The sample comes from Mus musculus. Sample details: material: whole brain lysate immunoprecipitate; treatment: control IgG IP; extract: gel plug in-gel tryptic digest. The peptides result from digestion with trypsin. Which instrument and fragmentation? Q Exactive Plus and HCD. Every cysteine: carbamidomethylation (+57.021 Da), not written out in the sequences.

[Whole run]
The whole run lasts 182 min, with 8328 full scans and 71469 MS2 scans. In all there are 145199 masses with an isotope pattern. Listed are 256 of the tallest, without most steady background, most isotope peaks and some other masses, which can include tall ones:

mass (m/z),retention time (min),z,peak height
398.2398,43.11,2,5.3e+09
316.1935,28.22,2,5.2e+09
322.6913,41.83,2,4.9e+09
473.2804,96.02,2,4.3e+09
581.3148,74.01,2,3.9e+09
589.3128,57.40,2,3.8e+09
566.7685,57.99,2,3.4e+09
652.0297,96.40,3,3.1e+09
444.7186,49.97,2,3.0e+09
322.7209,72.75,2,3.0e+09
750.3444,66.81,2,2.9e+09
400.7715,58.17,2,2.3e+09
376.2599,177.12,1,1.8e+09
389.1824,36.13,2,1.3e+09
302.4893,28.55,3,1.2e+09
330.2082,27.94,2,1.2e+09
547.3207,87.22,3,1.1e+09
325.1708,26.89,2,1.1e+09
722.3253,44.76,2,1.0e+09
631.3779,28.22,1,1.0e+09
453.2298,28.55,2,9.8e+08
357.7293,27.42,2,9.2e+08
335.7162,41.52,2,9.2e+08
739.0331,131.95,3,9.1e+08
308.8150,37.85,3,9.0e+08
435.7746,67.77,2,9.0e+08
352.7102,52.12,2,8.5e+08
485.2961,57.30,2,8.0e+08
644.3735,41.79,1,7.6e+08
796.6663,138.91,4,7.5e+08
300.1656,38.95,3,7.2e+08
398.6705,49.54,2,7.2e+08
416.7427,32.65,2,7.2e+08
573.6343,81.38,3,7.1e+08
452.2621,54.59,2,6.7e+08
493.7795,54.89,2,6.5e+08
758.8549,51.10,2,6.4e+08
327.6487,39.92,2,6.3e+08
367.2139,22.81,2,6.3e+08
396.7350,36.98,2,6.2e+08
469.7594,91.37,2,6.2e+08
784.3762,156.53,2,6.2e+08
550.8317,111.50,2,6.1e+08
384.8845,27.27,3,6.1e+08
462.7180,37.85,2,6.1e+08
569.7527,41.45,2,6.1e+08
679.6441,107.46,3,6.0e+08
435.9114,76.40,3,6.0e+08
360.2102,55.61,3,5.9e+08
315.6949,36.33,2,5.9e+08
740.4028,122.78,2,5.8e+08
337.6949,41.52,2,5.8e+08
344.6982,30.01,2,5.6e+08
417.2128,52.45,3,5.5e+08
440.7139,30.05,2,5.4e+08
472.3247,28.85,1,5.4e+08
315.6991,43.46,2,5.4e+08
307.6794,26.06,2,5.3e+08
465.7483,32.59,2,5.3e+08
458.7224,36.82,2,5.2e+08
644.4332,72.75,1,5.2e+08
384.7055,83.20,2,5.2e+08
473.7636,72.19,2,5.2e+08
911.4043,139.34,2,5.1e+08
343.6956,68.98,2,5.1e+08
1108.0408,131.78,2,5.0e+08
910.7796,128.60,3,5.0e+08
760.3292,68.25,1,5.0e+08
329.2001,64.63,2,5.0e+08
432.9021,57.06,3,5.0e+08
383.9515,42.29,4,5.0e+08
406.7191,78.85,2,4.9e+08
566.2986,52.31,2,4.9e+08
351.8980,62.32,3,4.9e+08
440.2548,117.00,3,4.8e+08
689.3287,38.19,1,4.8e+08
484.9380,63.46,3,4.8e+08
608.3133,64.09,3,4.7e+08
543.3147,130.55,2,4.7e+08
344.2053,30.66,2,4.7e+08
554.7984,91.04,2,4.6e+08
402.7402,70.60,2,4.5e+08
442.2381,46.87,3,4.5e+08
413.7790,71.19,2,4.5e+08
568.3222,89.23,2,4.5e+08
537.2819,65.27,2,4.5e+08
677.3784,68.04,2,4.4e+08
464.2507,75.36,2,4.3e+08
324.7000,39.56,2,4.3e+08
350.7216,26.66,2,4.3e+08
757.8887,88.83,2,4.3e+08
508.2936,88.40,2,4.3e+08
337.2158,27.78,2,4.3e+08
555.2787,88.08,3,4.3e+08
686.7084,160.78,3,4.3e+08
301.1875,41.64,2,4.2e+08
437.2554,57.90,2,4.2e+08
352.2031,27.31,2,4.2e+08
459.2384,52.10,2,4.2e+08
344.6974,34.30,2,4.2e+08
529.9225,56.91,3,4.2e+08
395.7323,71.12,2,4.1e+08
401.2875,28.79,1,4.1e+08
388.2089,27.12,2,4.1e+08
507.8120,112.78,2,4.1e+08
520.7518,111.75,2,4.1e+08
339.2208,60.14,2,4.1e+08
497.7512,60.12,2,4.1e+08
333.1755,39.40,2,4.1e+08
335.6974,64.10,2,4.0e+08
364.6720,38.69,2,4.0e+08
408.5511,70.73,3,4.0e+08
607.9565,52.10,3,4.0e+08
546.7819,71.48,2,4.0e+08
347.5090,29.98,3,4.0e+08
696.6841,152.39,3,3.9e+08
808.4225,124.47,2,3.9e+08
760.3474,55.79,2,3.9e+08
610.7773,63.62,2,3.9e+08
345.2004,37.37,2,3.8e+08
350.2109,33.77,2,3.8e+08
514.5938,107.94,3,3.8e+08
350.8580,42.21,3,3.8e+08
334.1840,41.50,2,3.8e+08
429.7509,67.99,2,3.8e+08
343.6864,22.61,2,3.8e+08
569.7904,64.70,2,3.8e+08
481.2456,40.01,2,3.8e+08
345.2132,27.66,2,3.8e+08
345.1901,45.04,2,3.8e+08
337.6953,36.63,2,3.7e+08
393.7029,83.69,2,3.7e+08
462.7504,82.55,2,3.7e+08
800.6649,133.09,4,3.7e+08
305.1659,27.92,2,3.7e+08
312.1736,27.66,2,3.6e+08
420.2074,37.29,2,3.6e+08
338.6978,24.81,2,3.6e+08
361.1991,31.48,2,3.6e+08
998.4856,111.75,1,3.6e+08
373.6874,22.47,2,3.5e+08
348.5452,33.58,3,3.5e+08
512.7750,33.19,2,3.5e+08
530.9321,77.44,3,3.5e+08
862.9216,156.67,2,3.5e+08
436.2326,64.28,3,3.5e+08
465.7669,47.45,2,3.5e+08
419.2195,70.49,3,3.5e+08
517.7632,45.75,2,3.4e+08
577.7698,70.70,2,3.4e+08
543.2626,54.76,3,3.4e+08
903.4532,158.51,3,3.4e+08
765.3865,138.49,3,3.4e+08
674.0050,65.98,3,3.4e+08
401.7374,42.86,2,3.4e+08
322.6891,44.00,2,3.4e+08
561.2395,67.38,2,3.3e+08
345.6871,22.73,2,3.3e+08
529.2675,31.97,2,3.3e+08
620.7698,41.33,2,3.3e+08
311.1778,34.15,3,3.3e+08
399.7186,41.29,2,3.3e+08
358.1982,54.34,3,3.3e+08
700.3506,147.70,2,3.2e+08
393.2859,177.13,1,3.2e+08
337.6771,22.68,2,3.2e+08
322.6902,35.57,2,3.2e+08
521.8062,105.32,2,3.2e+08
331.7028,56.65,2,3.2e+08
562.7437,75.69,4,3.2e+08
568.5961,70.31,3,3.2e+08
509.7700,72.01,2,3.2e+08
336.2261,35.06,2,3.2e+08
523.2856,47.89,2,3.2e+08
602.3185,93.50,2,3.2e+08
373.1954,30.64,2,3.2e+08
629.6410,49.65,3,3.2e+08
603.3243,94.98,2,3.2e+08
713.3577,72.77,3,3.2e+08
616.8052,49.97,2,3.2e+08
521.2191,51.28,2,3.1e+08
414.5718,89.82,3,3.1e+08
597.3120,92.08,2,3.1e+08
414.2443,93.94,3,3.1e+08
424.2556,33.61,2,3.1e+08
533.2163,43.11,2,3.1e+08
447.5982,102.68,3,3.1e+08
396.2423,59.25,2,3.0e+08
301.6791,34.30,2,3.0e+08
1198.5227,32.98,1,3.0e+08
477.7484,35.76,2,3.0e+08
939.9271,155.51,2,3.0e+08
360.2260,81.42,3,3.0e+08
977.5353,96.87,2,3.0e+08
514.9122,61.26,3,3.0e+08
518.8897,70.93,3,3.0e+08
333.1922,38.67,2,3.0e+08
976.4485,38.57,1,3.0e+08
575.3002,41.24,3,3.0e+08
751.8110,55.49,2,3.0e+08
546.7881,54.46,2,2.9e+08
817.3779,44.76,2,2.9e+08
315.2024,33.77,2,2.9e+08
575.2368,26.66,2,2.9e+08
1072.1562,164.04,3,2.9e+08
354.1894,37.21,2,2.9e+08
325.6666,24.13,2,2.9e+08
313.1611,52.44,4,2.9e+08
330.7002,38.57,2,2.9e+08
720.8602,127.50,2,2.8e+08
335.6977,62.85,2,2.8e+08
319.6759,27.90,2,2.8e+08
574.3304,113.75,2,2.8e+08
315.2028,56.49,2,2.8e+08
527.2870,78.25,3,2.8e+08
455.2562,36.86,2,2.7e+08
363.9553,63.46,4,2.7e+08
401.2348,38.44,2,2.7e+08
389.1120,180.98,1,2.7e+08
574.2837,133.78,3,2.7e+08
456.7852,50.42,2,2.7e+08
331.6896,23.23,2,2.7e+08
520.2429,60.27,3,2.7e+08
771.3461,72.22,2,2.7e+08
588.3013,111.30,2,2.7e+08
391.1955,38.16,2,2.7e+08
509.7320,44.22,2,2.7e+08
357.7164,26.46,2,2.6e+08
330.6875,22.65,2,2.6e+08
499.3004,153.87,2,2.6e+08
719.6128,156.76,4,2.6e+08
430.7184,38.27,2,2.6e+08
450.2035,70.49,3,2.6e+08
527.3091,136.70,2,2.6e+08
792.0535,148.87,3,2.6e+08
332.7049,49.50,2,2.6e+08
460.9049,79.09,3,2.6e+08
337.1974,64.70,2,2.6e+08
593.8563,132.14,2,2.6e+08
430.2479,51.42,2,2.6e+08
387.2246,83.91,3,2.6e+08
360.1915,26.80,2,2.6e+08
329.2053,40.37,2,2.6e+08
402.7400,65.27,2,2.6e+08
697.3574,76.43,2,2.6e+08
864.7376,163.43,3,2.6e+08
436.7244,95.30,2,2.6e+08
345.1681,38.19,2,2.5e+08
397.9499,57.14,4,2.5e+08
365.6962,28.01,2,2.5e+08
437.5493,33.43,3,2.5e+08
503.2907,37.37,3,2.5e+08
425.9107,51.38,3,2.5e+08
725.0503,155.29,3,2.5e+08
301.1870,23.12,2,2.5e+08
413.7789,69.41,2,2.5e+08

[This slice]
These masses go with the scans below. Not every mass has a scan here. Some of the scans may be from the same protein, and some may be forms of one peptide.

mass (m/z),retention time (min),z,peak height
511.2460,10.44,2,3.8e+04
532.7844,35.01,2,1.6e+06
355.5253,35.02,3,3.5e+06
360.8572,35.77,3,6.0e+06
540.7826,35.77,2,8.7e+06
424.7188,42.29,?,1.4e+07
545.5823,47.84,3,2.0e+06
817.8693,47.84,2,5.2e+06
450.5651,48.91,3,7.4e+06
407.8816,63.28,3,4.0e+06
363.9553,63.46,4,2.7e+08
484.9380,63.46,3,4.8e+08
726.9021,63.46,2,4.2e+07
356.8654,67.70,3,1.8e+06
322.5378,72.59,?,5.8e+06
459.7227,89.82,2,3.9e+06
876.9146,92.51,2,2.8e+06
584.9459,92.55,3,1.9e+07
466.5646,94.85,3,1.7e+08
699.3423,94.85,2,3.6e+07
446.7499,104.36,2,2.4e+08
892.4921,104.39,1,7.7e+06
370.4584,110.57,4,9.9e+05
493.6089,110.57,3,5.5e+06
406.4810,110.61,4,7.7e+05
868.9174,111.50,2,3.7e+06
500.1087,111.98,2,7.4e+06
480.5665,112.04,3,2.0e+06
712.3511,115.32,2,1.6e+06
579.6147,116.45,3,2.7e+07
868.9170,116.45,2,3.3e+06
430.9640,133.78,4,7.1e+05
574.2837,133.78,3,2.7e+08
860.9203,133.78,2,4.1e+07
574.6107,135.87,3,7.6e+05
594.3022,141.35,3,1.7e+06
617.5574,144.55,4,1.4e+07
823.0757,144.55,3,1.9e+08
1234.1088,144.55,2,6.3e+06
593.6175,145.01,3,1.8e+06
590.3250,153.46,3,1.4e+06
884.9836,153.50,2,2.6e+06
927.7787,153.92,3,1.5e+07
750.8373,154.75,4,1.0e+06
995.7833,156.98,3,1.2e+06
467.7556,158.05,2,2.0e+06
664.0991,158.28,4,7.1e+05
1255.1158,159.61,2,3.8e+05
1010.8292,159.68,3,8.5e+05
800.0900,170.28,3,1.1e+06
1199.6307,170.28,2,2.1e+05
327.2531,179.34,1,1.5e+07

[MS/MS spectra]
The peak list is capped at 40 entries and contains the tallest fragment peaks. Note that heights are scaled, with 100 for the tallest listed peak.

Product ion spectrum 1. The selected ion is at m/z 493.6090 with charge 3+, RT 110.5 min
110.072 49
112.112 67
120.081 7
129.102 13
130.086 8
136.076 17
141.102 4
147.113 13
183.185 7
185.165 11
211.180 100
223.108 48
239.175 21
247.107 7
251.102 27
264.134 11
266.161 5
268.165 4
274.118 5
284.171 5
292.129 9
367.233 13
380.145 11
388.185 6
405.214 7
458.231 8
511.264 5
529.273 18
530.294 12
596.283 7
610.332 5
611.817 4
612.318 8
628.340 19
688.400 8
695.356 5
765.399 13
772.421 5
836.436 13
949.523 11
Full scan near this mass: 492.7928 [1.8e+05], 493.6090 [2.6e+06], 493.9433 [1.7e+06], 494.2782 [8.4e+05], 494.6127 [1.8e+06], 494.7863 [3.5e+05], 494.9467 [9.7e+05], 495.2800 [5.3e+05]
Putative peptide: [Delta:H(2)C(2)]-VIQYLAHVASSHK
Certainty: 0.85
Also possible: anything else, 0.15
Fragment ions: 110.072 immonium H, 129.102 y1-H2O, 130.086 y1-NH3, 136.076 immonium Y, 147.113 y1, 211.180 a2, 239.175 b2, 264.134 internal-QY-CO, 266.161 y2-H2O, 284.171 y2, 292.129 internal-QY, 367.233 b3, 405.214 internal-IQY, 458.231 y4, 511.264 y5-H2O, 529.273 y5, 530.294 b4, 610.332 y6-H2O, 611.817 y11-H2O++, 628.340 y6, 765.399 y7, 836.436 y8, 949.523 y9

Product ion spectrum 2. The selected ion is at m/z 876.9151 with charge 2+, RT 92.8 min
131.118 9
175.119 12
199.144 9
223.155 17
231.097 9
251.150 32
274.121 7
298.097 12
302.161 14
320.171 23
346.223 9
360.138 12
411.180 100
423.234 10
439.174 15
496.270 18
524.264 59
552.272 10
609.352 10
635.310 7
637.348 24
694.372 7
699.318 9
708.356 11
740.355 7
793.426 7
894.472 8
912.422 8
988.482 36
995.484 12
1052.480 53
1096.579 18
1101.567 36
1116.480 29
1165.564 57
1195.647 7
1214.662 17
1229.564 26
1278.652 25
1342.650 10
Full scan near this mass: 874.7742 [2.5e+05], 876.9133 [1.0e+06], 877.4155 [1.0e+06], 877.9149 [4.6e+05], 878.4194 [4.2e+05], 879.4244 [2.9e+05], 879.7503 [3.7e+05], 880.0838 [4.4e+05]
Putative peptide: LCHLLGM[Oxidation]NVM[Oxidation]EFTR
Certainty: 0.99
Also possible: nothing close
Fragment ions: 175.119 y1, 274.121 b2, 411.180 b3, 423.234 y3, 496.270 a4, 524.264 b4, 552.272 y4, 609.352 a5, 635.310 y5-CH4SO, 637.348 b5, 694.372 b6, 699.318 y5, 708.356 y12-CH4SO++, 740.355 y12++, 912.422 y7, 1052.480 y9-CH4SO, 1116.480 y9, 1165.564 y10-CH4SO, 1229.564 y10, 1278.652 y11-CH4SO, 1342.650 y11

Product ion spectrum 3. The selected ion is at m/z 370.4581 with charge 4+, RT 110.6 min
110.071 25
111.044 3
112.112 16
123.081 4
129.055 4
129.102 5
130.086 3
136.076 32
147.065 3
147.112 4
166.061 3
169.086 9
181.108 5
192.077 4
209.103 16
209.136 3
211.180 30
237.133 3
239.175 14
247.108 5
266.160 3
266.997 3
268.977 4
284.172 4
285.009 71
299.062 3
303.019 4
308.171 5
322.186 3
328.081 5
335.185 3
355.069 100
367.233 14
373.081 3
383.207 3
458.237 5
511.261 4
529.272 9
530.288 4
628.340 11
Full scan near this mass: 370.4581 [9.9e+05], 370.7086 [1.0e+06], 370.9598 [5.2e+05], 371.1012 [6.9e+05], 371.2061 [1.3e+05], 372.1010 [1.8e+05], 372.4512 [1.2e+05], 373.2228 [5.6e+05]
The same neutral mass as scan 1, in a different charge state and at about the same time. Shared peaks include scan 1's b2, b3, y1, y2, y4, y5 and y6.
Putative peptide: [Delta:H(2)C(2)]-VIQYLAHVASSHK
Certainty: 0.85
Also possible: anything else, 0.15
Fragment ions: 110.071 immonium H, 129.102 y1-H2O, 130.086 y1-NH3, 136.076 immonium Y, 147.112 y1, 211.180 a2, 239.175 b2, 266.160 y2-H2O, 284.172 y2, 308.171 internal-AHV, 322.186 internal-LAH, 367.233 b3, 383.207 y7++, 458.237 y4, 511.261 y5-H2O, 529.272 y5, 628.340 y6

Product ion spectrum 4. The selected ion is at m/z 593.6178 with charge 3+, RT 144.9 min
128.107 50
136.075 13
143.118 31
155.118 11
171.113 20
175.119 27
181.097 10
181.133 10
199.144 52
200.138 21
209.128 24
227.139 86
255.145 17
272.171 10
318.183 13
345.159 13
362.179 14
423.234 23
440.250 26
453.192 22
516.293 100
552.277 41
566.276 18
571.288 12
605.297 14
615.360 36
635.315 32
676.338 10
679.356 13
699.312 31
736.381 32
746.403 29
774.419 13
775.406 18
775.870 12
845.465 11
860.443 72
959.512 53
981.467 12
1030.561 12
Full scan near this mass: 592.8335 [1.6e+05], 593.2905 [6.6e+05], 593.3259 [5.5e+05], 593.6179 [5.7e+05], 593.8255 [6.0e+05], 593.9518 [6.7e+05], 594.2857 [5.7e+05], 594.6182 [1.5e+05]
Relative to scan 2, this peptide measures about 26.02 Da heavier. Recurring here: that scan's y1, y3, y4 and y5.
Putative peptide: [Acetyl]-LCHLLGMNVM[Oxidation]EFTR
Certainty: 0.80
Also possible: anything else, 0.20
Fragment ions: 128.107 a1, 175.119 y1, 345.159 internal-MNV, 423.234 y3, 453.192 b3, 552.277 y4, 566.276 b4, 635.315 y5-CH4SO, 679.356 b5, 699.312 y5, 736.381 b6, 981.467 b8

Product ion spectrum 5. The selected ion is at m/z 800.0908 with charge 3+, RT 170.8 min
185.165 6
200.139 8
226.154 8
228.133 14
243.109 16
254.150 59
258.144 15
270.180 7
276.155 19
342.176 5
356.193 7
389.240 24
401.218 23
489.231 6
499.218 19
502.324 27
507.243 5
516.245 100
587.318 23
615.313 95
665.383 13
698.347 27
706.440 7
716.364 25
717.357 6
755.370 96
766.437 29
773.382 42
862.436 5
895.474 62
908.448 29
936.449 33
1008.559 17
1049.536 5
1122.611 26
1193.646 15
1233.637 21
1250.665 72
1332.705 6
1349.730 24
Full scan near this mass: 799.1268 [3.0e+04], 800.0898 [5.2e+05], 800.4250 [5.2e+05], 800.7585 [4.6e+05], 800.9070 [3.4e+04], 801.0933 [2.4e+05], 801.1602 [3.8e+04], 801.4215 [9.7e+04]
Putative peptide: [Delta:H(2)C(2)]-INFDVTGYIVGANIETYLLEK
Certainty: 0.90
Also possible: nothing close
Fragment ions: 200.139 internal-NI-CO, 226.154 a2, 228.133 internal-NI, 243.109 internal-GAN, 254.150 b2, 258.144 y2-H2O, 270.180 internal-IVG, 276.155 y2, 342.176 internal-VGAN, 356.193 internal-GANI, 389.240 y3, 401.218 b3, 499.218 b4-NH3, 502.324 y4, 507.243 internal-IETY, 516.245 b4, 587.318 a5, 615.313 b5, 665.383 y5, 698.347 b6-H2O, 716.364 b6, 755.370 b7-H2O, 766.437 y6, 773.382 b7, 895.474 y7, 908.448 a8, 936.449 b8, 1008.559 y8, 1049.536 b9, 1122.611 y9, 1193.646 y10, 1233.637 y11-NH3, 1250.665 y11, 1332.705 y12-NH3, 1349.730 y12

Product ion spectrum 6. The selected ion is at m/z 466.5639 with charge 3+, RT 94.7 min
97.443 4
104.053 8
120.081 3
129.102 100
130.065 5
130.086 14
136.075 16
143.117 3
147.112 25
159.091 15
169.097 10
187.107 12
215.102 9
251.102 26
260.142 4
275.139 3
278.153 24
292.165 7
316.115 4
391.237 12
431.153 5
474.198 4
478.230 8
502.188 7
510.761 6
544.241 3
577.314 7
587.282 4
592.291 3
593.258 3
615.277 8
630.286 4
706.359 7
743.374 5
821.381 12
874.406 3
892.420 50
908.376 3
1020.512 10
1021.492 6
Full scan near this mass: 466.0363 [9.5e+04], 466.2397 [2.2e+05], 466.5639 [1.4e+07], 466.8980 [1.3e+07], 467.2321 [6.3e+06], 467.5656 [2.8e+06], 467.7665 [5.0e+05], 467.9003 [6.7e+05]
Putative peptide: VDYKADEWLMK
Certainty: 0.99
Also possible: nothing close
Fragment ions: 104.053 immonium M, 129.102 y1-H2O, 130.086 y1-NH3, 136.075 immonium Y, 147.112 y1, 159.091 immonium W, 187.107 a2, 215.102 b2, 260.142 y2-H2O, 278.153 y2, 292.165 internal-YK, 316.115 internal-ADE, 391.237 y3, 431.153 internal-DEW, 478.230 internal-DYKA, 502.188 internal-ADEW, 510.761 y8++, 544.241 internal-DEWL, 577.314 y4, 592.291 y9++, 706.359 y5, 874.406 y7-H2O, 892.420 y7, 1020.512 y8

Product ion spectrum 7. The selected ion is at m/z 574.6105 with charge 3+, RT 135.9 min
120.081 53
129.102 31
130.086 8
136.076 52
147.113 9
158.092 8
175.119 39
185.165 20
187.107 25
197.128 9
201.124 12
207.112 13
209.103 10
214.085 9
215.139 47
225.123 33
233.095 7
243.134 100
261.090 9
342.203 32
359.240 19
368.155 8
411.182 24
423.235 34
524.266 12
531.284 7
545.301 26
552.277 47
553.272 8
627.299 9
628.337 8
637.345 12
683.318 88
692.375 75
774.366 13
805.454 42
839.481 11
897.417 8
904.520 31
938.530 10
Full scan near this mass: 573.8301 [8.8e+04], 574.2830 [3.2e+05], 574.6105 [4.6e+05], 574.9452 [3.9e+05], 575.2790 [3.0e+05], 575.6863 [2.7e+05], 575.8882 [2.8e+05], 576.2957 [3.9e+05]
Relative to scan 2, this peptide measures about 31.01 Da lighter. Recurring here: scan 2's b3, b4, b5, y1, y3 and y4.
Putative peptide: LCHLLGMN[Deamidated]VMEFTR
Certainty: 0.95
Also possible: nothing close
Fragment ions: 120.081 immonium F, 158.092 y1-NH3, 175.119 y1, 411.182 b3, 423.235 y3, 524.266 b4, 552.277 y4, 637.345 b5, 683.318 y5, 774.366 b13++, 897.417 y7

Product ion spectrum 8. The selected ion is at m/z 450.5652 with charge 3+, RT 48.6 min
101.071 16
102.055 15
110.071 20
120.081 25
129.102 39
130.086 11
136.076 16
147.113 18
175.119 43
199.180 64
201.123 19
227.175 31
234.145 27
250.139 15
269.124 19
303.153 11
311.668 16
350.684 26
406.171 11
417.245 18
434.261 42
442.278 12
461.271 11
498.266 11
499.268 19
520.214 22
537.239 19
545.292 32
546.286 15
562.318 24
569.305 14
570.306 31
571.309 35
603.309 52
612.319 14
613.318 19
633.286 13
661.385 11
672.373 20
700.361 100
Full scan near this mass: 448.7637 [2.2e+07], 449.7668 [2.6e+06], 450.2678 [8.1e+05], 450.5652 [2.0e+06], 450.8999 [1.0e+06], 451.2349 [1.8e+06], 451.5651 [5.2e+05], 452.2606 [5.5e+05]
Putative peptide: [Acetyl]-KDHNIPGELER
Certainty: 0.50
Also possible: anything else, 0.50
Fragment ions: 102.055 immonium E, 110.071 immonium H, 175.119 y1, 269.124 b4++, 350.684 y6++, 406.171 b3-NH3, 417.245 y3, 520.214 b4-NH3, 537.239 b4, 546.286 y4, 603.309 y5, 700.361 y6

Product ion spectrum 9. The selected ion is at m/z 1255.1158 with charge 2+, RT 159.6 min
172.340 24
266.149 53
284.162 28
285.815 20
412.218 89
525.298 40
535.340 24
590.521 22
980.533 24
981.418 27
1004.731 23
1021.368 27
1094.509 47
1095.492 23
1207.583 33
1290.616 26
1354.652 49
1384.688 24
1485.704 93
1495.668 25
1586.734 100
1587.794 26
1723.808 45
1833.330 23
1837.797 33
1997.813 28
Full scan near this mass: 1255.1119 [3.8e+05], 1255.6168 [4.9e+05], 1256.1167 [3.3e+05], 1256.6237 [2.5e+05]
Putative peptide: [Acetyl]-LQQLFNHTMFILEQEEYQR
Certainty: 0.85
Also possible: anything else, 0.15
Fragment ions: 266.149 b2-H2O, 284.162 b2, 412.218 b3, 525.298 b4, 981.418 y7, 1094.509 y8, 1095.492 b17-NH3++, 1207.583 y9, 1354.652 y10, 1485.704 y11, 1586.734 y12, 1723.808 y13

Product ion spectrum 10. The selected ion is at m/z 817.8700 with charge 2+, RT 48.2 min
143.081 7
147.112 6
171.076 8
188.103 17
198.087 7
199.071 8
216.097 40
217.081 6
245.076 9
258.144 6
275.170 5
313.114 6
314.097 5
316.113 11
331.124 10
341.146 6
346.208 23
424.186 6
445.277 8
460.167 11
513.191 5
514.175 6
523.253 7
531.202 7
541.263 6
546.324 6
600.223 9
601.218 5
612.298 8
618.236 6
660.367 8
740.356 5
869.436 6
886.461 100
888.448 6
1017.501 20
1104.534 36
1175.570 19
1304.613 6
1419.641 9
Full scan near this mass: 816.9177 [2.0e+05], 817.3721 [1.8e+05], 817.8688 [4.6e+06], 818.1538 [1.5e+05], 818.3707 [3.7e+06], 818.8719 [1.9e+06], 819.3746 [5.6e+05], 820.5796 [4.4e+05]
Putative peptide: NTDQ[Deamidated]ASMPENTVAQK
Certainty: 0.99
Also possible: nothing close
Fragment ions: 147.112 y1, 188.103 a2, 198.087 b2-H2O, 199.071 b2-NH3, 216.097 b2, 217.081 internal-TD, 245.076 internal-DQ[Deamidated], 258.144 y2-NH3, 275.170 y2, 313.114 b3-H2O, 314.097 b3-NH3, 316.113 internal-DQ[Deamidated]A, 331.124 b3, 341.146 internal-PEN, 346.208 y3, 445.277 y4, 460.167 b4, 513.191 b5-H2O, 514.175 b5-NH3, 531.202 b5, 541.263 internal-PENTV, 546.324 y5, 600.223 b6-H2O, 612.298 internal-PENTVA, 618.236 b6, 660.367 y6, 869.436 y8-NH3, 886.461 y8, 1017.501 y9, 1104.534 y10, 1175.570 y11, 1304.613 y12, 1419.641 y13

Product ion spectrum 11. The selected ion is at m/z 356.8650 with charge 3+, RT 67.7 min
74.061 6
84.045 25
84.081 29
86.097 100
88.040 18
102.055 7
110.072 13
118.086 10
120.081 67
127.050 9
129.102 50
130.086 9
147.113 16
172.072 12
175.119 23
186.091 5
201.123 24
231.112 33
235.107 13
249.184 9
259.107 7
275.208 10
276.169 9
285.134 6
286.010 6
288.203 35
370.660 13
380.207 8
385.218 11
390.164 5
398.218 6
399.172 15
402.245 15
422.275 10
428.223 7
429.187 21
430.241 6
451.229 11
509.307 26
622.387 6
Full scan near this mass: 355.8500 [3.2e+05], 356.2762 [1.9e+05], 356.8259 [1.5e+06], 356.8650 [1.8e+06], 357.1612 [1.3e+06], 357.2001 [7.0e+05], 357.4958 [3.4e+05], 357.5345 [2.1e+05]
Putative peptide: QFGNISFKK
Certainty: 0.99
Also possible: nothing close
Fragment ions: 74.061 y1++, 84.045 immonium Q-NH3, 84.081 immonium K-NH3, 86.097 immonium L/I, 120.081 immonium F, 129.102 y1-H2O, 130.086 y1-NH3, 147.113 y1, 259.107 b2-NH3, 275.208 y2, 422.275 y3, 429.187 b4-H2O, 509.307 y4, 622.387 y5

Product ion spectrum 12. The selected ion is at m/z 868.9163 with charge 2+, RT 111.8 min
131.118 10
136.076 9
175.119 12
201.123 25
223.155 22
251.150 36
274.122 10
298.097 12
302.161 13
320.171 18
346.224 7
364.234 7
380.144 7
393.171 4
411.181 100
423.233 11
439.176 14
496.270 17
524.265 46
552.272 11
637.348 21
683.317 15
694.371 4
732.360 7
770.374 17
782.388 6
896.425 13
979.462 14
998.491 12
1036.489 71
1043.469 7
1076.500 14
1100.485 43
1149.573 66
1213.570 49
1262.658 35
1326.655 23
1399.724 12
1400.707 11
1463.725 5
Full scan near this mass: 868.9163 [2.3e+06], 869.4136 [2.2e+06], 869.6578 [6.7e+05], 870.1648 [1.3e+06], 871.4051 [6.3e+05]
Against scan 2, the neutral mass is about 16.00 Da lighter. Recurring here: scan 2's b2, b3, b4, b5, b6, y1, y3 and y4. Moved by the same mass: scan 2's y5 to 683.317, y7 to 896.425, y9 to 1100.485, y10 to 1213.570, y11 to 1326.655.
Putative peptide: LCHLLGM[Oxidation]NVMEFTR
Certainty: 0.99
Also possible: nothing close
Fragment ions: 175.119 y1, 223.155 internal-HL-CO, 251.150 internal-HL, 274.122 b2, 298.097 internal-CH, 364.234 internal-HLL, 393.171 b3-H2O, 411.181 b3, 423.233 y3, 496.270 a4, 524.265 b4, 552.272 y4, 637.348 b5, 683.317 y5, 694.371 b6, 732.360 y12++, 782.388 y6, 896.425 y7, 979.462 y8-CH4SO, 1036.489 y9-CH4SO, 1043.469 y8, 1100.485 y9, 1149.573 y10-CH4SO, 1213.570 y10, 1262.658 y11-CH4SO, 1326.655 y11, 1463.725 y12

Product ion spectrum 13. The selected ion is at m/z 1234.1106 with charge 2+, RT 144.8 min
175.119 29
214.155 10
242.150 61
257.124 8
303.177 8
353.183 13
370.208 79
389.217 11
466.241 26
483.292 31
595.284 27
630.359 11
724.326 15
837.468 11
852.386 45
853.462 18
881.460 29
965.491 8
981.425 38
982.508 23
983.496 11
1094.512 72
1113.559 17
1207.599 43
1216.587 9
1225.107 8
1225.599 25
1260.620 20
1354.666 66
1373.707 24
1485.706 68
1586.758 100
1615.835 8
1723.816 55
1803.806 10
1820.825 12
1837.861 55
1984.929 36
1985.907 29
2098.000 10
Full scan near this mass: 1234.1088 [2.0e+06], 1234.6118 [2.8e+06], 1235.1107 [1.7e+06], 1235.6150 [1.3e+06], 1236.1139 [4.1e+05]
Compared with scan 9, this peptide measures about 42.01 Da lighter. The peaks in common include scan 9's y7, y8, y9, y10, y11, y12 and y13. Shifted by that mass: scan 9's b2 to 242.150, b3 to 370.208, b4 to 483.292.
Putative peptide: LQQLFNHTMFILEQEEYQR
Certainty: 0.99
Also possible: nothing close
Fragment ions: 175.119 y1, 214.155 a2, 242.150 b2, 257.124 internal-QQ, 303.177 y2, 353.183 b3-NH3, 370.208 b3, 389.217 internal-QLF, 466.241 y3, 483.292 b4, 595.284 y4, 630.359 b5, 724.326 y5, 852.386 y6, 881.460 b7, 965.491 b8-NH3, 981.425 y7, 982.508 b8, 1094.512 y8, 1113.559 b9, 1207.599 y9, 1225.107 precursor-H2O++, 1225.599 precursor-NH3++, 1260.620 b10, 1354.666 y10, 1373.707 b11, 1485.706 y11, 1586.758 y12, 1615.835 b13, 1723.816 y13, 1820.825 y14-NH3, 1837.861 y14, 1984.929 y15, 2098.000 y16

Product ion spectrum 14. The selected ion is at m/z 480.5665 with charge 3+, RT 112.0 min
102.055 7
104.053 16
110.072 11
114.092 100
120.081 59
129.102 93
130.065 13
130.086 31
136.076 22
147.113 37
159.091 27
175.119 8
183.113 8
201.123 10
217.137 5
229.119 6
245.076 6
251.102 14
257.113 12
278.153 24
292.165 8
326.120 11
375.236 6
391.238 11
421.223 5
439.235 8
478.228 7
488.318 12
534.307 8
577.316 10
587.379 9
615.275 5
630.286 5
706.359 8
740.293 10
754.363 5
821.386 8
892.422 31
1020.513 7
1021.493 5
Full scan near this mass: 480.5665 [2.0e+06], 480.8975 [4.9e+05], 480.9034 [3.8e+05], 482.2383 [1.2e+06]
Against scan 6, this peptide measures about 42.01 Da heavier. Recurring here: that scan's y1, y2, y3, y4, y5, y7 and y8. Moved by the same mass: scan 6's b2 to 257.113.
Putative peptide: [Acetyl]-VDYKADEWLMK
Certainty: 0.85
Also possible: anything else, 0.15
Fragment ions: 102.055 immonium E, 104.053 immonium M, 114.092 a1, 129.102 y1-H2O, 130.086 y1-NH3, 136.076 immonium Y, 147.113 y1, 159.091 immonium W, 229.119 a2, 245.076 internal-DE, 257.113 b2, 278.153 y2, 292.165 internal-YK, 391.238 y3, 478.228 internal-DYKA, 577.316 y4, 706.359 y5, 821.386 y6, 892.422 y7, 1020.513 y8

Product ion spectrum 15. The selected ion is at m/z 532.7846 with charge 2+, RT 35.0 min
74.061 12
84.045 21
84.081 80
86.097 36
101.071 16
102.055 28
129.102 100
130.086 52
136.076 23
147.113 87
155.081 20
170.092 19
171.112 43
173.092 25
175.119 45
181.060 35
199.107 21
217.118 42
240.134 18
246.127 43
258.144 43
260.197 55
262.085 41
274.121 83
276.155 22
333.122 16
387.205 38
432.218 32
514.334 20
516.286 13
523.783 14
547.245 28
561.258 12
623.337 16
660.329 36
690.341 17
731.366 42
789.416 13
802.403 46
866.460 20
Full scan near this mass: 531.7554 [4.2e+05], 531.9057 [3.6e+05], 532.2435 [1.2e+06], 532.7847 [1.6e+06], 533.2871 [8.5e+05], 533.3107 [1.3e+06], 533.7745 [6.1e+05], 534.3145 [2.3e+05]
Putative peptide: [Delta:H(2)C(2)]-ATDKTFVEK
Certainty: 0.70
Also possible: anything else, 0.30
Fragment ions: 74.061 immonium T, 84.045 immonium E-H2O, 84.081 immonium K-NH3, 102.055 immonium E, 129.102 y1-H2O, 130.086 y1-NH3, 147.113 y1, 171.112 a2, 199.107 b2, 258.144 y2-H2O, 276.155 y2, 523.783 precursor-H2O++, 623.337 y5, 690.341 b6, 789.416 b7, 866.460 y7

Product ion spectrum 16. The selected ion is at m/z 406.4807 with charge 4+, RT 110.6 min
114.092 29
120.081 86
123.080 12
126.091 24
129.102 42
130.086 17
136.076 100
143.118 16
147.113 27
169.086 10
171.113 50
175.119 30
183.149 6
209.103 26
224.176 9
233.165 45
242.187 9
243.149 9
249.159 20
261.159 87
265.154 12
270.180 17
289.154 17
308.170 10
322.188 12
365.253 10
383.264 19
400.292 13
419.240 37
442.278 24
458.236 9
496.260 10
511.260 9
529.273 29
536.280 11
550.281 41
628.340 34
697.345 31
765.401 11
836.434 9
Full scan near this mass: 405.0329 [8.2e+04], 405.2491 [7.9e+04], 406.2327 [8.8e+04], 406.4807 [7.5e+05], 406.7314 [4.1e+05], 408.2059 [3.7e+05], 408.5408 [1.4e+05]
Relative to scan 1, the neutral mass is about 144.09 Da heavier. The peaks in common include scan 1's y1, y4, y5, y6, y7 and y8. Shifted by that mass: scan 1's b2 to 383.264 (b3 here).
Putative peptide: [Acetyl]-KVIQYLAHVASSHK
Certainty: 0.85
Also possible: anything else, 0.15
Fragment ions: 129.102 y1-H2O, 130.086 y1-NH3, 136.076 immonium Y, 143.118 a1, 147.113 y1, 171.113 b1, 242.187 a2, 270.180 b2, 308.170 internal-AHV, 322.188 internal-LAH, 365.253 b3-H2O, 383.264 b3, 458.236 y4, 511.260 y5-H2O, 529.273 y5, 628.340 y6, 765.401 y7, 836.434 y8

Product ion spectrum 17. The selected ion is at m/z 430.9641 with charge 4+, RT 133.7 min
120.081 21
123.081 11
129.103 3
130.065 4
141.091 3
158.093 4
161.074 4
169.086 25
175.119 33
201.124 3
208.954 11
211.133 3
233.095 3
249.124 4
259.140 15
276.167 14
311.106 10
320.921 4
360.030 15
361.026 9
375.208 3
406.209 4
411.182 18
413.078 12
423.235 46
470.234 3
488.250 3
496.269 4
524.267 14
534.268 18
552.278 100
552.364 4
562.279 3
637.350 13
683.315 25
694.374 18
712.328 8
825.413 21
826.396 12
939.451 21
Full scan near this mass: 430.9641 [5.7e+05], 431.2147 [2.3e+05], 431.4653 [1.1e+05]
Compared with scan 7, this peptide measures about 0.98 Da lighter. Recurring here: scan 7's b3, b4, b5, y1, y3, y4 and y5.
Putative peptide: LCHLLGMNVMEFTR
Certainty: 0.99
Also possible: nothing close
Fragment ions: 120.081 immonium F, 158.093 y1-NH3, 175.119 y1, 249.124 internal-FT, 259.140 y2-NH3, 276.167 y2, 406.209 y3-NH3, 411.182 b3, 423.235 y3, 470.234 b8++, 496.269 a4, 524.267 b4, 534.268 y4-H2O, 552.278 y4, 637.350 b5, 683.315 y5, 694.374 b6, 825.413 b7, 939.451 b8

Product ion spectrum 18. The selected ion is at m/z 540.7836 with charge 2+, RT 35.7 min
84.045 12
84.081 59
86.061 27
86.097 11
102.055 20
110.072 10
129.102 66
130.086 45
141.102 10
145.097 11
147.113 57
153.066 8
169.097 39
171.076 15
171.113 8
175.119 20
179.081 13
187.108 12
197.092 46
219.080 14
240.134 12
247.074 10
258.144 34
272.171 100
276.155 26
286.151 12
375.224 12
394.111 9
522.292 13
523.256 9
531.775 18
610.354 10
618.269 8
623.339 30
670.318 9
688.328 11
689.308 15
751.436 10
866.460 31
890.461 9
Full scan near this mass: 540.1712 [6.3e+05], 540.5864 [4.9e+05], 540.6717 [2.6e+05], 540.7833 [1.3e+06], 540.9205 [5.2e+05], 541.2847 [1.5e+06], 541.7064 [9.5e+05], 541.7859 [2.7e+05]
Putative peptide: [Acetyl]-ATDKTFVEK
Certainty: 0.90
Also possible: nothing close
Fragment ions: 84.045 immonium E-H2O, 84.081 immonium K-NH3, 86.061 a1, 102.055 immonium E, 129.102 y1-H2O, 130.086 y1-NH3, 147.113 y1, 187.108 a2, 197.092 b2-H2O, 258.144 y2-H2O, 276.155 y2, 375.224 y3, 522.292 y4, 531.775 precursor-H2O++, 623.339 y5, 688.328 b6-H2O, 689.308 b6-NH3, 751.436 y6, 866.460 y7

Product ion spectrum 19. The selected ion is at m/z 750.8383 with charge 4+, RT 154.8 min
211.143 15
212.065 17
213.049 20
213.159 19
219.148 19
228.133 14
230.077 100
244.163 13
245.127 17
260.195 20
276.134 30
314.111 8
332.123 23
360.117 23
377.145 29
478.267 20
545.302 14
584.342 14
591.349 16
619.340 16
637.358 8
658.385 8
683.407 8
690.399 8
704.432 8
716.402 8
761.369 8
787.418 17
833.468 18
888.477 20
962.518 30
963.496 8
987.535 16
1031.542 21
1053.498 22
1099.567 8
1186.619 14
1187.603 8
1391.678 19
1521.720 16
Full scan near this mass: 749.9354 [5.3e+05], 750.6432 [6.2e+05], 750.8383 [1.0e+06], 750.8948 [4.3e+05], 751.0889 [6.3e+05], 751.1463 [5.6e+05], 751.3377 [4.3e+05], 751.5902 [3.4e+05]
Putative peptide: DNFQETM[Oxidation]EAM[Oxidation]HIMGFSHEEILSMLK
Certainty: 0.85
Also possible: anything else, 0.15
Fragment ions: 212.065 b2-H2O, 213.049 b2-NH3, 230.077 b2, 260.195 y2, 276.134 internal-FQ, 360.117 b3-NH3, 377.145 b3, 478.267 y4, 591.349 y5, 704.432 y6, 761.369 y13++, 833.468 y7, 962.518 y8, 1099.567 y9, 1186.619 y10, 1521.720 y13

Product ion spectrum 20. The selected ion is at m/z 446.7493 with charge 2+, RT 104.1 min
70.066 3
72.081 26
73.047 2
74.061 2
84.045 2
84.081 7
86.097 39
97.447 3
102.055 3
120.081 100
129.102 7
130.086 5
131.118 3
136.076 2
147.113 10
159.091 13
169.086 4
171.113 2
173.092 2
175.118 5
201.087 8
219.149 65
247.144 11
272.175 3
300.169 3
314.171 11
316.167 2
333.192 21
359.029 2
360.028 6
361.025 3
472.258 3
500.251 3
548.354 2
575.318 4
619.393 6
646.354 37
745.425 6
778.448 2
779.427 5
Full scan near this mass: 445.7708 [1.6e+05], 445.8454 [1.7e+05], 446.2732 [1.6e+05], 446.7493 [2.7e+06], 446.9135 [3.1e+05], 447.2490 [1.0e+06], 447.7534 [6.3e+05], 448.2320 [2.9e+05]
Putative peptide: FVAELWK
Certainty: 0.99
Also possible: nothing close
Fragment ions: 72.081 immonium V, 84.045 immonium E-H2O, 84.081 immonium K-NH3, 86.097 immonium L/I, 102.055 immonium E, 120.081 immonium F, 129.102 y1-H2O, 130.086 y1-NH3, 147.113 y1, 159.091 immonium W, 171.113 internal-VA, 173.092 internal-AE-CO, 201.087 internal-AE, 219.149 a2, 247.144 b2, 300.169 b3-H2O, 314.171 internal-AEL, 316.167 y2-NH3, 333.192 y2, 500.251 internal-AELW, 575.318 y4, 646.354 y5, 745.425 y6

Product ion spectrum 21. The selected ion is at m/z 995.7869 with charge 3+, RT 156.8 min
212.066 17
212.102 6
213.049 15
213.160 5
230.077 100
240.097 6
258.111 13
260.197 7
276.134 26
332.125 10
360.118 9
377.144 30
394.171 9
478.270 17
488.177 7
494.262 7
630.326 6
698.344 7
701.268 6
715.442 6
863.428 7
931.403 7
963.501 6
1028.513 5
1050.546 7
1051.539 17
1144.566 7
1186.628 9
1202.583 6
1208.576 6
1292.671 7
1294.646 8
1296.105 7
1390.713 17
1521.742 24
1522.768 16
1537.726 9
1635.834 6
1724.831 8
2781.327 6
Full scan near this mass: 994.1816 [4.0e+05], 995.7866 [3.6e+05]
Putative peptide: DNFQETM[Oxidation]EAMHIMGFSHEEILSMLK via the M+1 peak
Certainty: 0.45
Also possible: DNFQETMEAM[Oxidation]HIMGFSHEEILSMLK via the M+1 peak, 0.40; anything else, 0.15
Positional isomers that this scan does not fully resolve.
Fragment ions, assuming the first: 212.066 b2-H2O, 213.049 b2-NH3, 230.077 b2, 260.197 y2, 276.134 internal-FQ, 332.125 internal-EAM, 360.118 b3-NH3, 377.144 b3, 478.270 y4, 488.177 b4-NH3, 1186.628 y10, 1390.713 y12, 1521.742 y13

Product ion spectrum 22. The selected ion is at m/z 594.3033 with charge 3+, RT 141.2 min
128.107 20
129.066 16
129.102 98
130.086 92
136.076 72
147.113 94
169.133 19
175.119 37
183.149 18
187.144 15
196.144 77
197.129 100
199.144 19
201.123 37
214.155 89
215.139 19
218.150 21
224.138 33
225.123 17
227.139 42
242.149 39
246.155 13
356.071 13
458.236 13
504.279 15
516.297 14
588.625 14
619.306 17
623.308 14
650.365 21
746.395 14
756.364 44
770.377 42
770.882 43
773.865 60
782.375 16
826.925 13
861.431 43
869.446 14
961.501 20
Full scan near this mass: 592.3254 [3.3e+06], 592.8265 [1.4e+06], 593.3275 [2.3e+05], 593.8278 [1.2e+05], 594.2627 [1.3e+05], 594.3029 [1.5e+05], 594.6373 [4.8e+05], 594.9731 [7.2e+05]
Putative peptide: QLLQANPILESFGNAK plus a potassium ion in place of a proton (+37.956 Da), site not determined
Certainty: 0.40
Also possible: anything else, 0.60
Fragment ions: 129.102 y1-H2O, 130.086 y1-NH3, 147.113 y1, 201.123 y2-NH3, 214.155 a2, 218.150 y2, 224.138 b2-H2O, 225.123 b2-NH3, 242.149 b2, 588.625 precursor-NH3+++, 623.308 y6, 650.365 b6-H2O, 770.377 y14++, 770.882 y14++ 13C, 826.925 y15++

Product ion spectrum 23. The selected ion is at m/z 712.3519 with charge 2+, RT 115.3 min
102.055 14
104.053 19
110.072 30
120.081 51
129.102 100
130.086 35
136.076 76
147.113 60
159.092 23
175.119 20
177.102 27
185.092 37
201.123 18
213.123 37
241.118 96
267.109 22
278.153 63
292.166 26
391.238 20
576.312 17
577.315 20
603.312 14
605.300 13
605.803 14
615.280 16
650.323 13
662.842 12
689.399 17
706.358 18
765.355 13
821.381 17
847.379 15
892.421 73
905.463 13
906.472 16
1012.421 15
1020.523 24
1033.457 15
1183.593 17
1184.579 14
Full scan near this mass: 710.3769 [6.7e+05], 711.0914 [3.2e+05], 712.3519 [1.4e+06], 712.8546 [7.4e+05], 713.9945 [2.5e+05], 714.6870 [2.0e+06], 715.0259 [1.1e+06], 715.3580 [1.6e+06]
Against scan 6, the neutral mass is about 26.02 Da heavier. The peaks in common include scan 6's y1, y2, y3, y4, y5, y7 and y8. Shifted by that mass: scan 6's b2 to 241.118.
Putative peptide: [Delta:H(2)C(2)]-VDYKADEWLMK
Certainty: 0.90
Also possible: nothing close
Fragment ions: 102.055 immonium E, 104.053 immonium M, 129.102 y1-H2O, 130.086 y1-NH3, 136.076 immonium Y, 147.113 y1, 159.092 immonium W, 213.123 a2, 241.118 b2, 278.153 y2, 292.166 internal-YK, 391.238 y3, 577.315 y4, 603.312 b5, 706.358 y5, 821.381 y6, 847.379 b7, 892.421 y7, 1020.523 y8, 1033.457 b8

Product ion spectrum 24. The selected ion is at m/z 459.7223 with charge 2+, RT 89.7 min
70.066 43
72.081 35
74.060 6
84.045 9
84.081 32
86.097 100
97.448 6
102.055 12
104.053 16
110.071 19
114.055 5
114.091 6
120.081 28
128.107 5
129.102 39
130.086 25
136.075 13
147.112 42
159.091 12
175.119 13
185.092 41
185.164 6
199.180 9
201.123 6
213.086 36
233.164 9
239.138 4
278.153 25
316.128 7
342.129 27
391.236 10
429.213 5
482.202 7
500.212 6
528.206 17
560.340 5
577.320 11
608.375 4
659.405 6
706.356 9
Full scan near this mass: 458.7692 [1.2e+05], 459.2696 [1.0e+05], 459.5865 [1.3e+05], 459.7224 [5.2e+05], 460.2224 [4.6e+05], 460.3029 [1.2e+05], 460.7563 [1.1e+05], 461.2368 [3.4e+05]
Compared with scan 23, this peptide measures about 505.26 Da lighter. Shared peaks include that scan's y1, y2, y3, y4 and y5. Shifted by that mass: that scan's b7 to 342.129 (b3 here), b8 to 528.206 (b4 here).
Putative peptide: [Delta:H(2)C(2)]-ADEWLMK
Certainty: 0.90
Also possible: nothing close
Fragment ions: 70.066 a1, 84.045 immonium E-H2O, 84.081 immonium K-NH3, 86.097 immonium L/I, 102.055 immonium E, 104.053 immonium M, 129.102 y1-H2O, 130.086 y1-NH3, 147.112 y1, 159.091 immonium W, 185.092 a2, 213.086 b2, 278.153 y2, 316.128 internal-EW, 342.129 b3, 391.236 y3, 429.213 internal-EWL, 500.212 a4, 528.206 b4, 577.320 y4, 706.356 y5

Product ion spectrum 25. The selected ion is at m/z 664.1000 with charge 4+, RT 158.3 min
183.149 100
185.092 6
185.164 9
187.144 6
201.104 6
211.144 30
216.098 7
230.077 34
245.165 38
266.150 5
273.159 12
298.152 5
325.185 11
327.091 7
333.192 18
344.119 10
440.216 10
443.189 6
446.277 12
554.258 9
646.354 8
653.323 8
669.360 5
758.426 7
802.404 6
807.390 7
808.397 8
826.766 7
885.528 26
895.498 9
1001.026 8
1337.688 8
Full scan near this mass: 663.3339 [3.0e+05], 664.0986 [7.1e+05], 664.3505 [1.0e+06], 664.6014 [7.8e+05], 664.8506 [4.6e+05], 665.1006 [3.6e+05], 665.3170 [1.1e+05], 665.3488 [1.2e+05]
Putative peptide: PLNDNVATLLHQSSDRFVAELWK
Certainty: 0.90
Also possible: nothing close
Fragment ions: 183.149 a2, 211.144 b2, 216.098 internal-QS, 230.077 internal-ND, 325.185 b3, 333.192 y2, 344.119 internal-NDN, 440.216 b4, 443.189 internal-NDNV, 446.277 y3, 554.258 b5, 646.354 y5, 653.323 b6, 807.390 b8-H2O, 808.397 b8-NH3, 1001.026 y17++, 1337.688 y11

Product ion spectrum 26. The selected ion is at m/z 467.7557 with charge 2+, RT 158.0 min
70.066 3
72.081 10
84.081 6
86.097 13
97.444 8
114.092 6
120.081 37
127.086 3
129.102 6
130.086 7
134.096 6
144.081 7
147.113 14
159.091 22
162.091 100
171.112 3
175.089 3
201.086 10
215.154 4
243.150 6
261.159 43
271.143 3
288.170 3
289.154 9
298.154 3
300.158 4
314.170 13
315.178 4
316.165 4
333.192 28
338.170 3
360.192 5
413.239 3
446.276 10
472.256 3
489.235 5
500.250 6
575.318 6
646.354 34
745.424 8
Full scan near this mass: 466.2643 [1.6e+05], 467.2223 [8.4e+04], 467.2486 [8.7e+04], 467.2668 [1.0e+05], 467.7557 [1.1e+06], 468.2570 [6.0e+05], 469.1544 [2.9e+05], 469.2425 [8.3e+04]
Compared with scan 20, this peptide measures about 42.01 Da heavier. Recurring here: that scan's y1, y2, y4, y5 and y6. Moved by the same mass: that scan's b2 to 289.154.
Putative peptide: [Acetyl]-FVAELWK
Certainty: 0.90
Also possible: nothing close
Fragment ions: 72.081 immonium V, 84.081 immonium K-NH3, 86.097 immonium L/I, 120.081 immonium F, 129.102 y1-H2O, 130.086 y1-NH3, 147.113 y1, 159.091 immonium W, 162.091 a1, 171.112 internal-VA, 201.086 internal-AE, 261.159 a2, 271.143 b2-H2O, 289.154 b2, 314.170 internal-AEL, 316.165 y2-NH3, 333.192 y2, 360.192 b3, 413.239 internal-VAEL, 446.276 y3, 489.235 b4, 500.250 internal-AELW, 575.318 y4, 646.354 y5, 745.424 y6

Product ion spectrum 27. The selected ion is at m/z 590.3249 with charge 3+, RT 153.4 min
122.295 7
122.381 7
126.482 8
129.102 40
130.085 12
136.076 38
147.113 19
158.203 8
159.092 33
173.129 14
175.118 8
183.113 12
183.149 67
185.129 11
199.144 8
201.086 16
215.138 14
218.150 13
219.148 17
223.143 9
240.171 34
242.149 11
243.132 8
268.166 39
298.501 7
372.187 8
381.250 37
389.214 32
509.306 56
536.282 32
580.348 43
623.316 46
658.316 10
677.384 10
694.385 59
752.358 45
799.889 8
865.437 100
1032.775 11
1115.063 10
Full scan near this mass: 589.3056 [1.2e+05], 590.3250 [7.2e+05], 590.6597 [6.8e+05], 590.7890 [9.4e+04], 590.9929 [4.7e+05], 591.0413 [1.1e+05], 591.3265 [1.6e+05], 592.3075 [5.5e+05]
Putative peptide: [Delta:H(2)C(2)]-QLLQANPILESFGNAK
Certainty: 0.90
Also possible: nothing close
Fragment ions: 129.102 y1-H2O, 130.085 y1-NH3, 147.113 y1, 215.138 internal-LE-CO, 218.150 y2, 240.171 a2, 242.149 internal-LQ, 243.132 internal-LE, 268.166 b2, 372.187 y4-NH3, 381.250 b3, 389.214 y4, 509.306 b4, 536.282 y5, 580.348 b5, 623.316 y6, 694.385 b6, 752.358 y7, 865.437 y8

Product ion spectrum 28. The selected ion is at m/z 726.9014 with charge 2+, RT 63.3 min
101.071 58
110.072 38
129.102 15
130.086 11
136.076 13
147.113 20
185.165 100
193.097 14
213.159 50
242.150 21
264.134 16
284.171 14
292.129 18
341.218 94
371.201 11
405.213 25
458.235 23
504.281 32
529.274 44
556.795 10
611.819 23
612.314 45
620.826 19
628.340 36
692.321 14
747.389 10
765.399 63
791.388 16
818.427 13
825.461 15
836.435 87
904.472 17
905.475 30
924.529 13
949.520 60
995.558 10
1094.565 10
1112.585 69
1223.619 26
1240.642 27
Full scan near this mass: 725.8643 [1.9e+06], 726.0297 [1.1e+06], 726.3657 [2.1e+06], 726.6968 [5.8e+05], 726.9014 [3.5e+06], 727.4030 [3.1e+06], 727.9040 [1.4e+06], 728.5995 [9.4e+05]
Compared with scan 3, the neutral mass is about 26.02 Da lighter. Recurring here: that scan's y1, y2, y4, y5 and y6. Moved by the same mass: scan 3's b2 to 213.159, b3 to 341.218.
Putative peptide: VIQYLAHVASSHK
Certainty: 0.99
Also possible: nothing close
Fragment ions: 101.071 immonium Q, 110.072 immonium H, 129.102 y1-H2O, 130.086 y1-NH3, 136.076 immonium Y, 147.113 y1, 185.165 a2, 213.159 b2, 242.150 internal-IQ, 264.134 internal-QY-CO, 284.171 y2, 292.129 internal-QY, 341.218 b3, 371.201 y3, 405.213 internal-IQY, 458.235 y4, 504.281 b4, 529.274 y5, 556.795 y10++, 611.819 y11-H2O++, 612.314 y11-NH3++, 620.826 y11++, 628.340 y6, 747.389 y7-H2O, 765.399 y7, 818.427 y8-H2O, 825.461 b7, 836.435 y8, 924.529 b8, 949.520 y9, 995.558 b9, 1094.565 y10-H2O, 1112.585 y10, 1223.619 y11-NH3, 1240.642 y11

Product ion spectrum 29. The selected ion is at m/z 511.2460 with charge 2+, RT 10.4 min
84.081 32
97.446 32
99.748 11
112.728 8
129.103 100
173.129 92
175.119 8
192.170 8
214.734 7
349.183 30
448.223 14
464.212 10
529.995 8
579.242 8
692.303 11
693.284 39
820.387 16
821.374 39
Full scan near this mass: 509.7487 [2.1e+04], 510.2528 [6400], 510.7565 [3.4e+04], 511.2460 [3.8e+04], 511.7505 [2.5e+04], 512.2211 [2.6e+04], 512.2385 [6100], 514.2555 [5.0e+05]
Putative peptide: TVKNDN[Deamidated]SSR
Certainty: 0.90
Also possible: nothing close
Fragment ions: 84.081 immonium K-NH3, 173.129 a2, 175.119 y1, 349.183 y3, 464.212 y4, 579.242 y5, 693.284 y6, 821.374 y7

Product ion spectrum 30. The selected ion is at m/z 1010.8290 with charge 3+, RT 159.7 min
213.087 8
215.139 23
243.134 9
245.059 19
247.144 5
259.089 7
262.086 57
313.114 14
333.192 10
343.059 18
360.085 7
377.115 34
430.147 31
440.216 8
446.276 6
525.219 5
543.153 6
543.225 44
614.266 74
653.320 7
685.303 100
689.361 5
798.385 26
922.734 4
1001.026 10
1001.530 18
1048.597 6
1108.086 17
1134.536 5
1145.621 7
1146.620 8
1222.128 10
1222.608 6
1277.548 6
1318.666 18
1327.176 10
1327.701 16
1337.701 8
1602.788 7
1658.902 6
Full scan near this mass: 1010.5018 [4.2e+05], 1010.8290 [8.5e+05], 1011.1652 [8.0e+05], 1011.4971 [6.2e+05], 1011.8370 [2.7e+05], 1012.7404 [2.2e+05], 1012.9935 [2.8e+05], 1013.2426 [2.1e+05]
Putative peptide: NM[Oxidation]DPLNDN[Deamidated]VATLLHQSSDRFVAELWK
Certainty: 0.45
Also possible: NM[Oxidation]DPLNDNVATLLHQ[Deamidated]SSDRFVAELWK, 0.20; NM[Oxidation]DPLNDNVATLLHQSSDRFVAELWK via the M+1 peak, 0.05; anything else, 0.30
Fragment ions, assuming the first: 245.059 b2-NH3, 262.086 b2, 313.114 b3-CH4SO, 333.192 y2, 360.085 b3-NH3, 377.115 b3, 440.216 internal-DPLN, 446.276 y3, 1001.026 y17++, 1001.530 y17++ 13C, 1048.597 y8, 1108.086 y19++, 1134.536 b20-H2O++, 1145.621 y9-H2O, 1146.620 y9-H2O 13C, 1222.608 y21++, 1318.666 y23-H2O++, 1327.701 y23++, 1337.701 y11, 1602.788 y13

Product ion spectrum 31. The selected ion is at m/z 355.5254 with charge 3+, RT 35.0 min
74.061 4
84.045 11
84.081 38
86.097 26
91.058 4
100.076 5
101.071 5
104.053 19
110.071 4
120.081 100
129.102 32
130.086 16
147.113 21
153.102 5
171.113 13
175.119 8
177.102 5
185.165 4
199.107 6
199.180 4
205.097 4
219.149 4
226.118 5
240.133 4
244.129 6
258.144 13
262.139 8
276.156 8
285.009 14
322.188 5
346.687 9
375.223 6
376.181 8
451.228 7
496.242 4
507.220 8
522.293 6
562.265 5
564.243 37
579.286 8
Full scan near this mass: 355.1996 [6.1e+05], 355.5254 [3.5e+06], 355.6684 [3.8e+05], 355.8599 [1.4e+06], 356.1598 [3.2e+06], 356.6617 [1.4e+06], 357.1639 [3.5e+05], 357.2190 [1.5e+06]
Relative to scan 18, this peptide measures about 16.00 Da lighter. Shared peaks include that scan's y1, y2, y3 and y4.
Putative peptide: [Delta:H(2)C(2)]-ATDKTFVEK
Certainty: 0.80
Also possible: anything else, 0.20
Fragment ions: 74.061 y1++, 84.045 immonium E-H2O, 84.081 immonium K-NH3, 120.081 immonium F, 129.102 y1-H2O, 130.086 y1-NH3, 147.113 y1, 171.113 a2, 199.107 b2, 258.144 y2-H2O, 276.156 y2, 375.223 y3, 522.293 y4

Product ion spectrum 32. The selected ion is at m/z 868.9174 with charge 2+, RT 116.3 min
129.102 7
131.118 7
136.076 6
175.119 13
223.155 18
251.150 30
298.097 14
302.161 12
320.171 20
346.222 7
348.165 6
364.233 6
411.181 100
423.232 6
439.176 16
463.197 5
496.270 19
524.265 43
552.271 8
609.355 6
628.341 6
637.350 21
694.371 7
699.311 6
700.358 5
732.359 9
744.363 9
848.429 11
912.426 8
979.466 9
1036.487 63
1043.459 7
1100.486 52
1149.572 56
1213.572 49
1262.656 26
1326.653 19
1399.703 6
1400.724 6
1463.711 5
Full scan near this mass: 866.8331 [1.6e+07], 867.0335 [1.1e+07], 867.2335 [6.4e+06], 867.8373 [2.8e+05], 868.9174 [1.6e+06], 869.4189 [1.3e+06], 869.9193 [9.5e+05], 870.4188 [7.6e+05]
The same precursor as scan 12, but 4 min later. A modification may sit on another residue here, which would move the fragments between the two sites. Recurring here: that scan's y3, y4, y8, y9, y10, y11, y12 and y12++.
Putative peptide: LCHLLGMNVM[Oxidation]EFTR
Certainty: 0.99
Also possible: nothing close
Fragment ions: 175.119 y1, 223.155 internal-HL-CO, 251.150 internal-HL, 298.097 internal-CH, 364.233 internal-HLL, 411.181 b3, 423.232 y3, 496.270 a4, 524.265 b4, 552.271 y4, 609.355 a5, 637.350 b5, 694.371 b6, 699.311 y5, 700.358 y12-CH4SO++, 732.359 y12++, 848.429 y7-CH4SO, 912.426 y7, 979.466 y8-CH4SO, 1036.487 y9-CH4SO, 1043.459 y8, 1100.486 y9, 1149.572 y10-CH4SO, 1213.572 y10, 1262.656 y11-CH4SO, 1326.653 y11, 1463.711 y12

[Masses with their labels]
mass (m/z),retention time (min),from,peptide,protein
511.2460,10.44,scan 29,TVKNDN[Deamidated]SSR,Myh10 (or a close relative)
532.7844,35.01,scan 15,[Delta:H(2)C(2)]-ATDKTFVEK (uncertain),"Myh10, if the peptide is right"
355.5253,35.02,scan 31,[Delta:H(2)C(2)]-ATDKTFVEK (uncertain),"Myh10, if the peptide is right"
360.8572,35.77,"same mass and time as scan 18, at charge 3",[Acetyl]-ATDKTFVEK,Myh10
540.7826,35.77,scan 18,[Acetyl]-ATDKTFVEK,Myh10
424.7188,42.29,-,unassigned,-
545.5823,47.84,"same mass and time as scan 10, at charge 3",NTDQ[Deamidated]ASMPENTVAQK,Myh10
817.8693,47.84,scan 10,NTDQ[Deamidated]ASMPENTVAQK,Myh10
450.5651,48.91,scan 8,[Acetyl]-KDHNIPGELER (uncertain),"Myh10, if the peptide is right"
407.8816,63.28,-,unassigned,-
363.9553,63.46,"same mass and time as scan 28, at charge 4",VIQYLAHVASSHK,Myh10 (or a close relative)
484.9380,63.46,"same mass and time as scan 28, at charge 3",VIQYLAHVASSHK,Myh10 (or a close relative)
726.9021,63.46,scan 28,VIQYLAHVASSHK,Myh10 (or a close relative)
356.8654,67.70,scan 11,QFGNISFKK,Myh10
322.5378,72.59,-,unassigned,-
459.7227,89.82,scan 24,[Delta:H(2)C(2)]-ADEWLMK,Myh10 (or a close relative)
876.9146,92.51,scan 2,LCHLLGM[Oxidation]NVM[Oxidation]EFTR,Myh10
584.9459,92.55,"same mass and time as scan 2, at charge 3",LCHLLGM[Oxidation]NVM[Oxidation]EFTR,Myh10
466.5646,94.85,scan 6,VDYKADEWLMK,Myh10 (or a close relative)
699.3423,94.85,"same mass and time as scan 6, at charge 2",VDYKADEWLMK,Myh10 (or a close relative)
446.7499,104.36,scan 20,FVAELWK,Myh10
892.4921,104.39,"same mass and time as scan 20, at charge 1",FVAELWK,Myh10
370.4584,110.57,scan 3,[Delta:H(2)C(2)]-VIQYLAHVASSHK,Myh10 (or a close relative)
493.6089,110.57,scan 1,[Delta:H(2)C(2)]-VIQYLAHVASSHK,Myh10 (or a close relative)
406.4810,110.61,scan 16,[Acetyl]-KVIQYLAHVASSHK,Myh10 (or a close relative)
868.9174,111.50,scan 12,LCHLLGM[Oxidation]NVMEFTR,Myh10
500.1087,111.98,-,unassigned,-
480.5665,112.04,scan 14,[Acetyl]-VDYKADEWLMK,Myh10 (or a close relative)
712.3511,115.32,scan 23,[Delta:H(2)C(2)]-VDYKADEWLMK,Myh10 (or a close relative)
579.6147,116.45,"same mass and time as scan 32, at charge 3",LCHLLGMNVM[Oxidation]EFTR,Myh10
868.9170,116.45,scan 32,LCHLLGMNVM[Oxidation]EFTR,Myh10
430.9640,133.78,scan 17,LCHLLGMNVMEFTR,Myh10
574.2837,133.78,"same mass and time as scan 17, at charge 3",LCHLLGMNVMEFTR,Myh10
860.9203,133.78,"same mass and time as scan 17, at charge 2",LCHLLGMNVMEFTR,Myh10
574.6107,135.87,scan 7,LCHLLGMN[Deamidated]VMEFTR,Myh10
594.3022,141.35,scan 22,"QLLQANPILESFGNAK and a potassium ion in place of a proton (+37.956 Da), position not fixed by the fragments (only a guess)","Myh10, if the peptide is right"
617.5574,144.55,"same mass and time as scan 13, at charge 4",LQQLFNHTMFILEQEEYQR,Myh10 (or a close relative)
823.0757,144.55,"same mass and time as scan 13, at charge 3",LQQLFNHTMFILEQEEYQR,Myh10 (or a close relative)
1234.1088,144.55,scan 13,LQQLFNHTMFILEQEEYQR,Myh10 (or a close relative)
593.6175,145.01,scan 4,[Acetyl]-LCHLLGMNVM[Oxidation]EFTR (uncertain),"Myh10, if the peptide is right"
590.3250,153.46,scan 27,[Delta:H(2)C(2)]-QLLQANPILESFGNAK,Myh10
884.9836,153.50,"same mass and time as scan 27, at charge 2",[Delta:H(2)C(2)]-QLLQANPILESFGNAK,Myh10
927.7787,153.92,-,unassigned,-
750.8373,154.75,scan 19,DNFQETM[Oxidation]EAM[Oxidation]HIMGFSHEEILSMLK,Myh10
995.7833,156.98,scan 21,DNFQETM[Oxidation]EAMHIMGFSHEEILSMLK via the M+1 peak (site uncertain),Myh10
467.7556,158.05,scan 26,[Acetyl]-FVAELWK,Myh10
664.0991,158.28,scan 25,PLNDNVATLLHQSSDRFVAELWK,Myh10
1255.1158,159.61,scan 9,[Acetyl]-LQQLFNHTMFILEQEEYQR,Myh10 (or a close relative)
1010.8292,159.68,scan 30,NM[Oxidation]DPLNDN[Deamidated]VATLLHQSSDRFVAELWK (only a guess),"Myh10, if the peptide is right"
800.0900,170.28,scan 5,[Delta:H(2)C(2)]-INFDVTGYIVGANIETYLLEK,Myh10 (or a close relative)
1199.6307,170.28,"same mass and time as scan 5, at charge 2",[Delta:H(2)C(2)]-INFDVTGYIVGANIETYLLEK,Myh10 (or a close relative)
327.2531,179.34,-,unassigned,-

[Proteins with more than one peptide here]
- Scans 1, 2, 3, 5, 6, 7, 9, 10, 11, 12, 13, 14, 16, 17, 18, 19, 20, 21, 23, 24, 25, 26, 27, 28, 29 and 32: 15 peptides of Myosin-10 (Myh10, Q61879). These scans cover residues 190-203, 217-241, 248-268, 324-348, 355-363, 366-394, 483-501, 544-552, 584-594 and 598-620 of its 1976 residues. 7 of the peptides could also come from a close relative. Scans 4, 8, 15, 22, 30 and 31 may belong here too.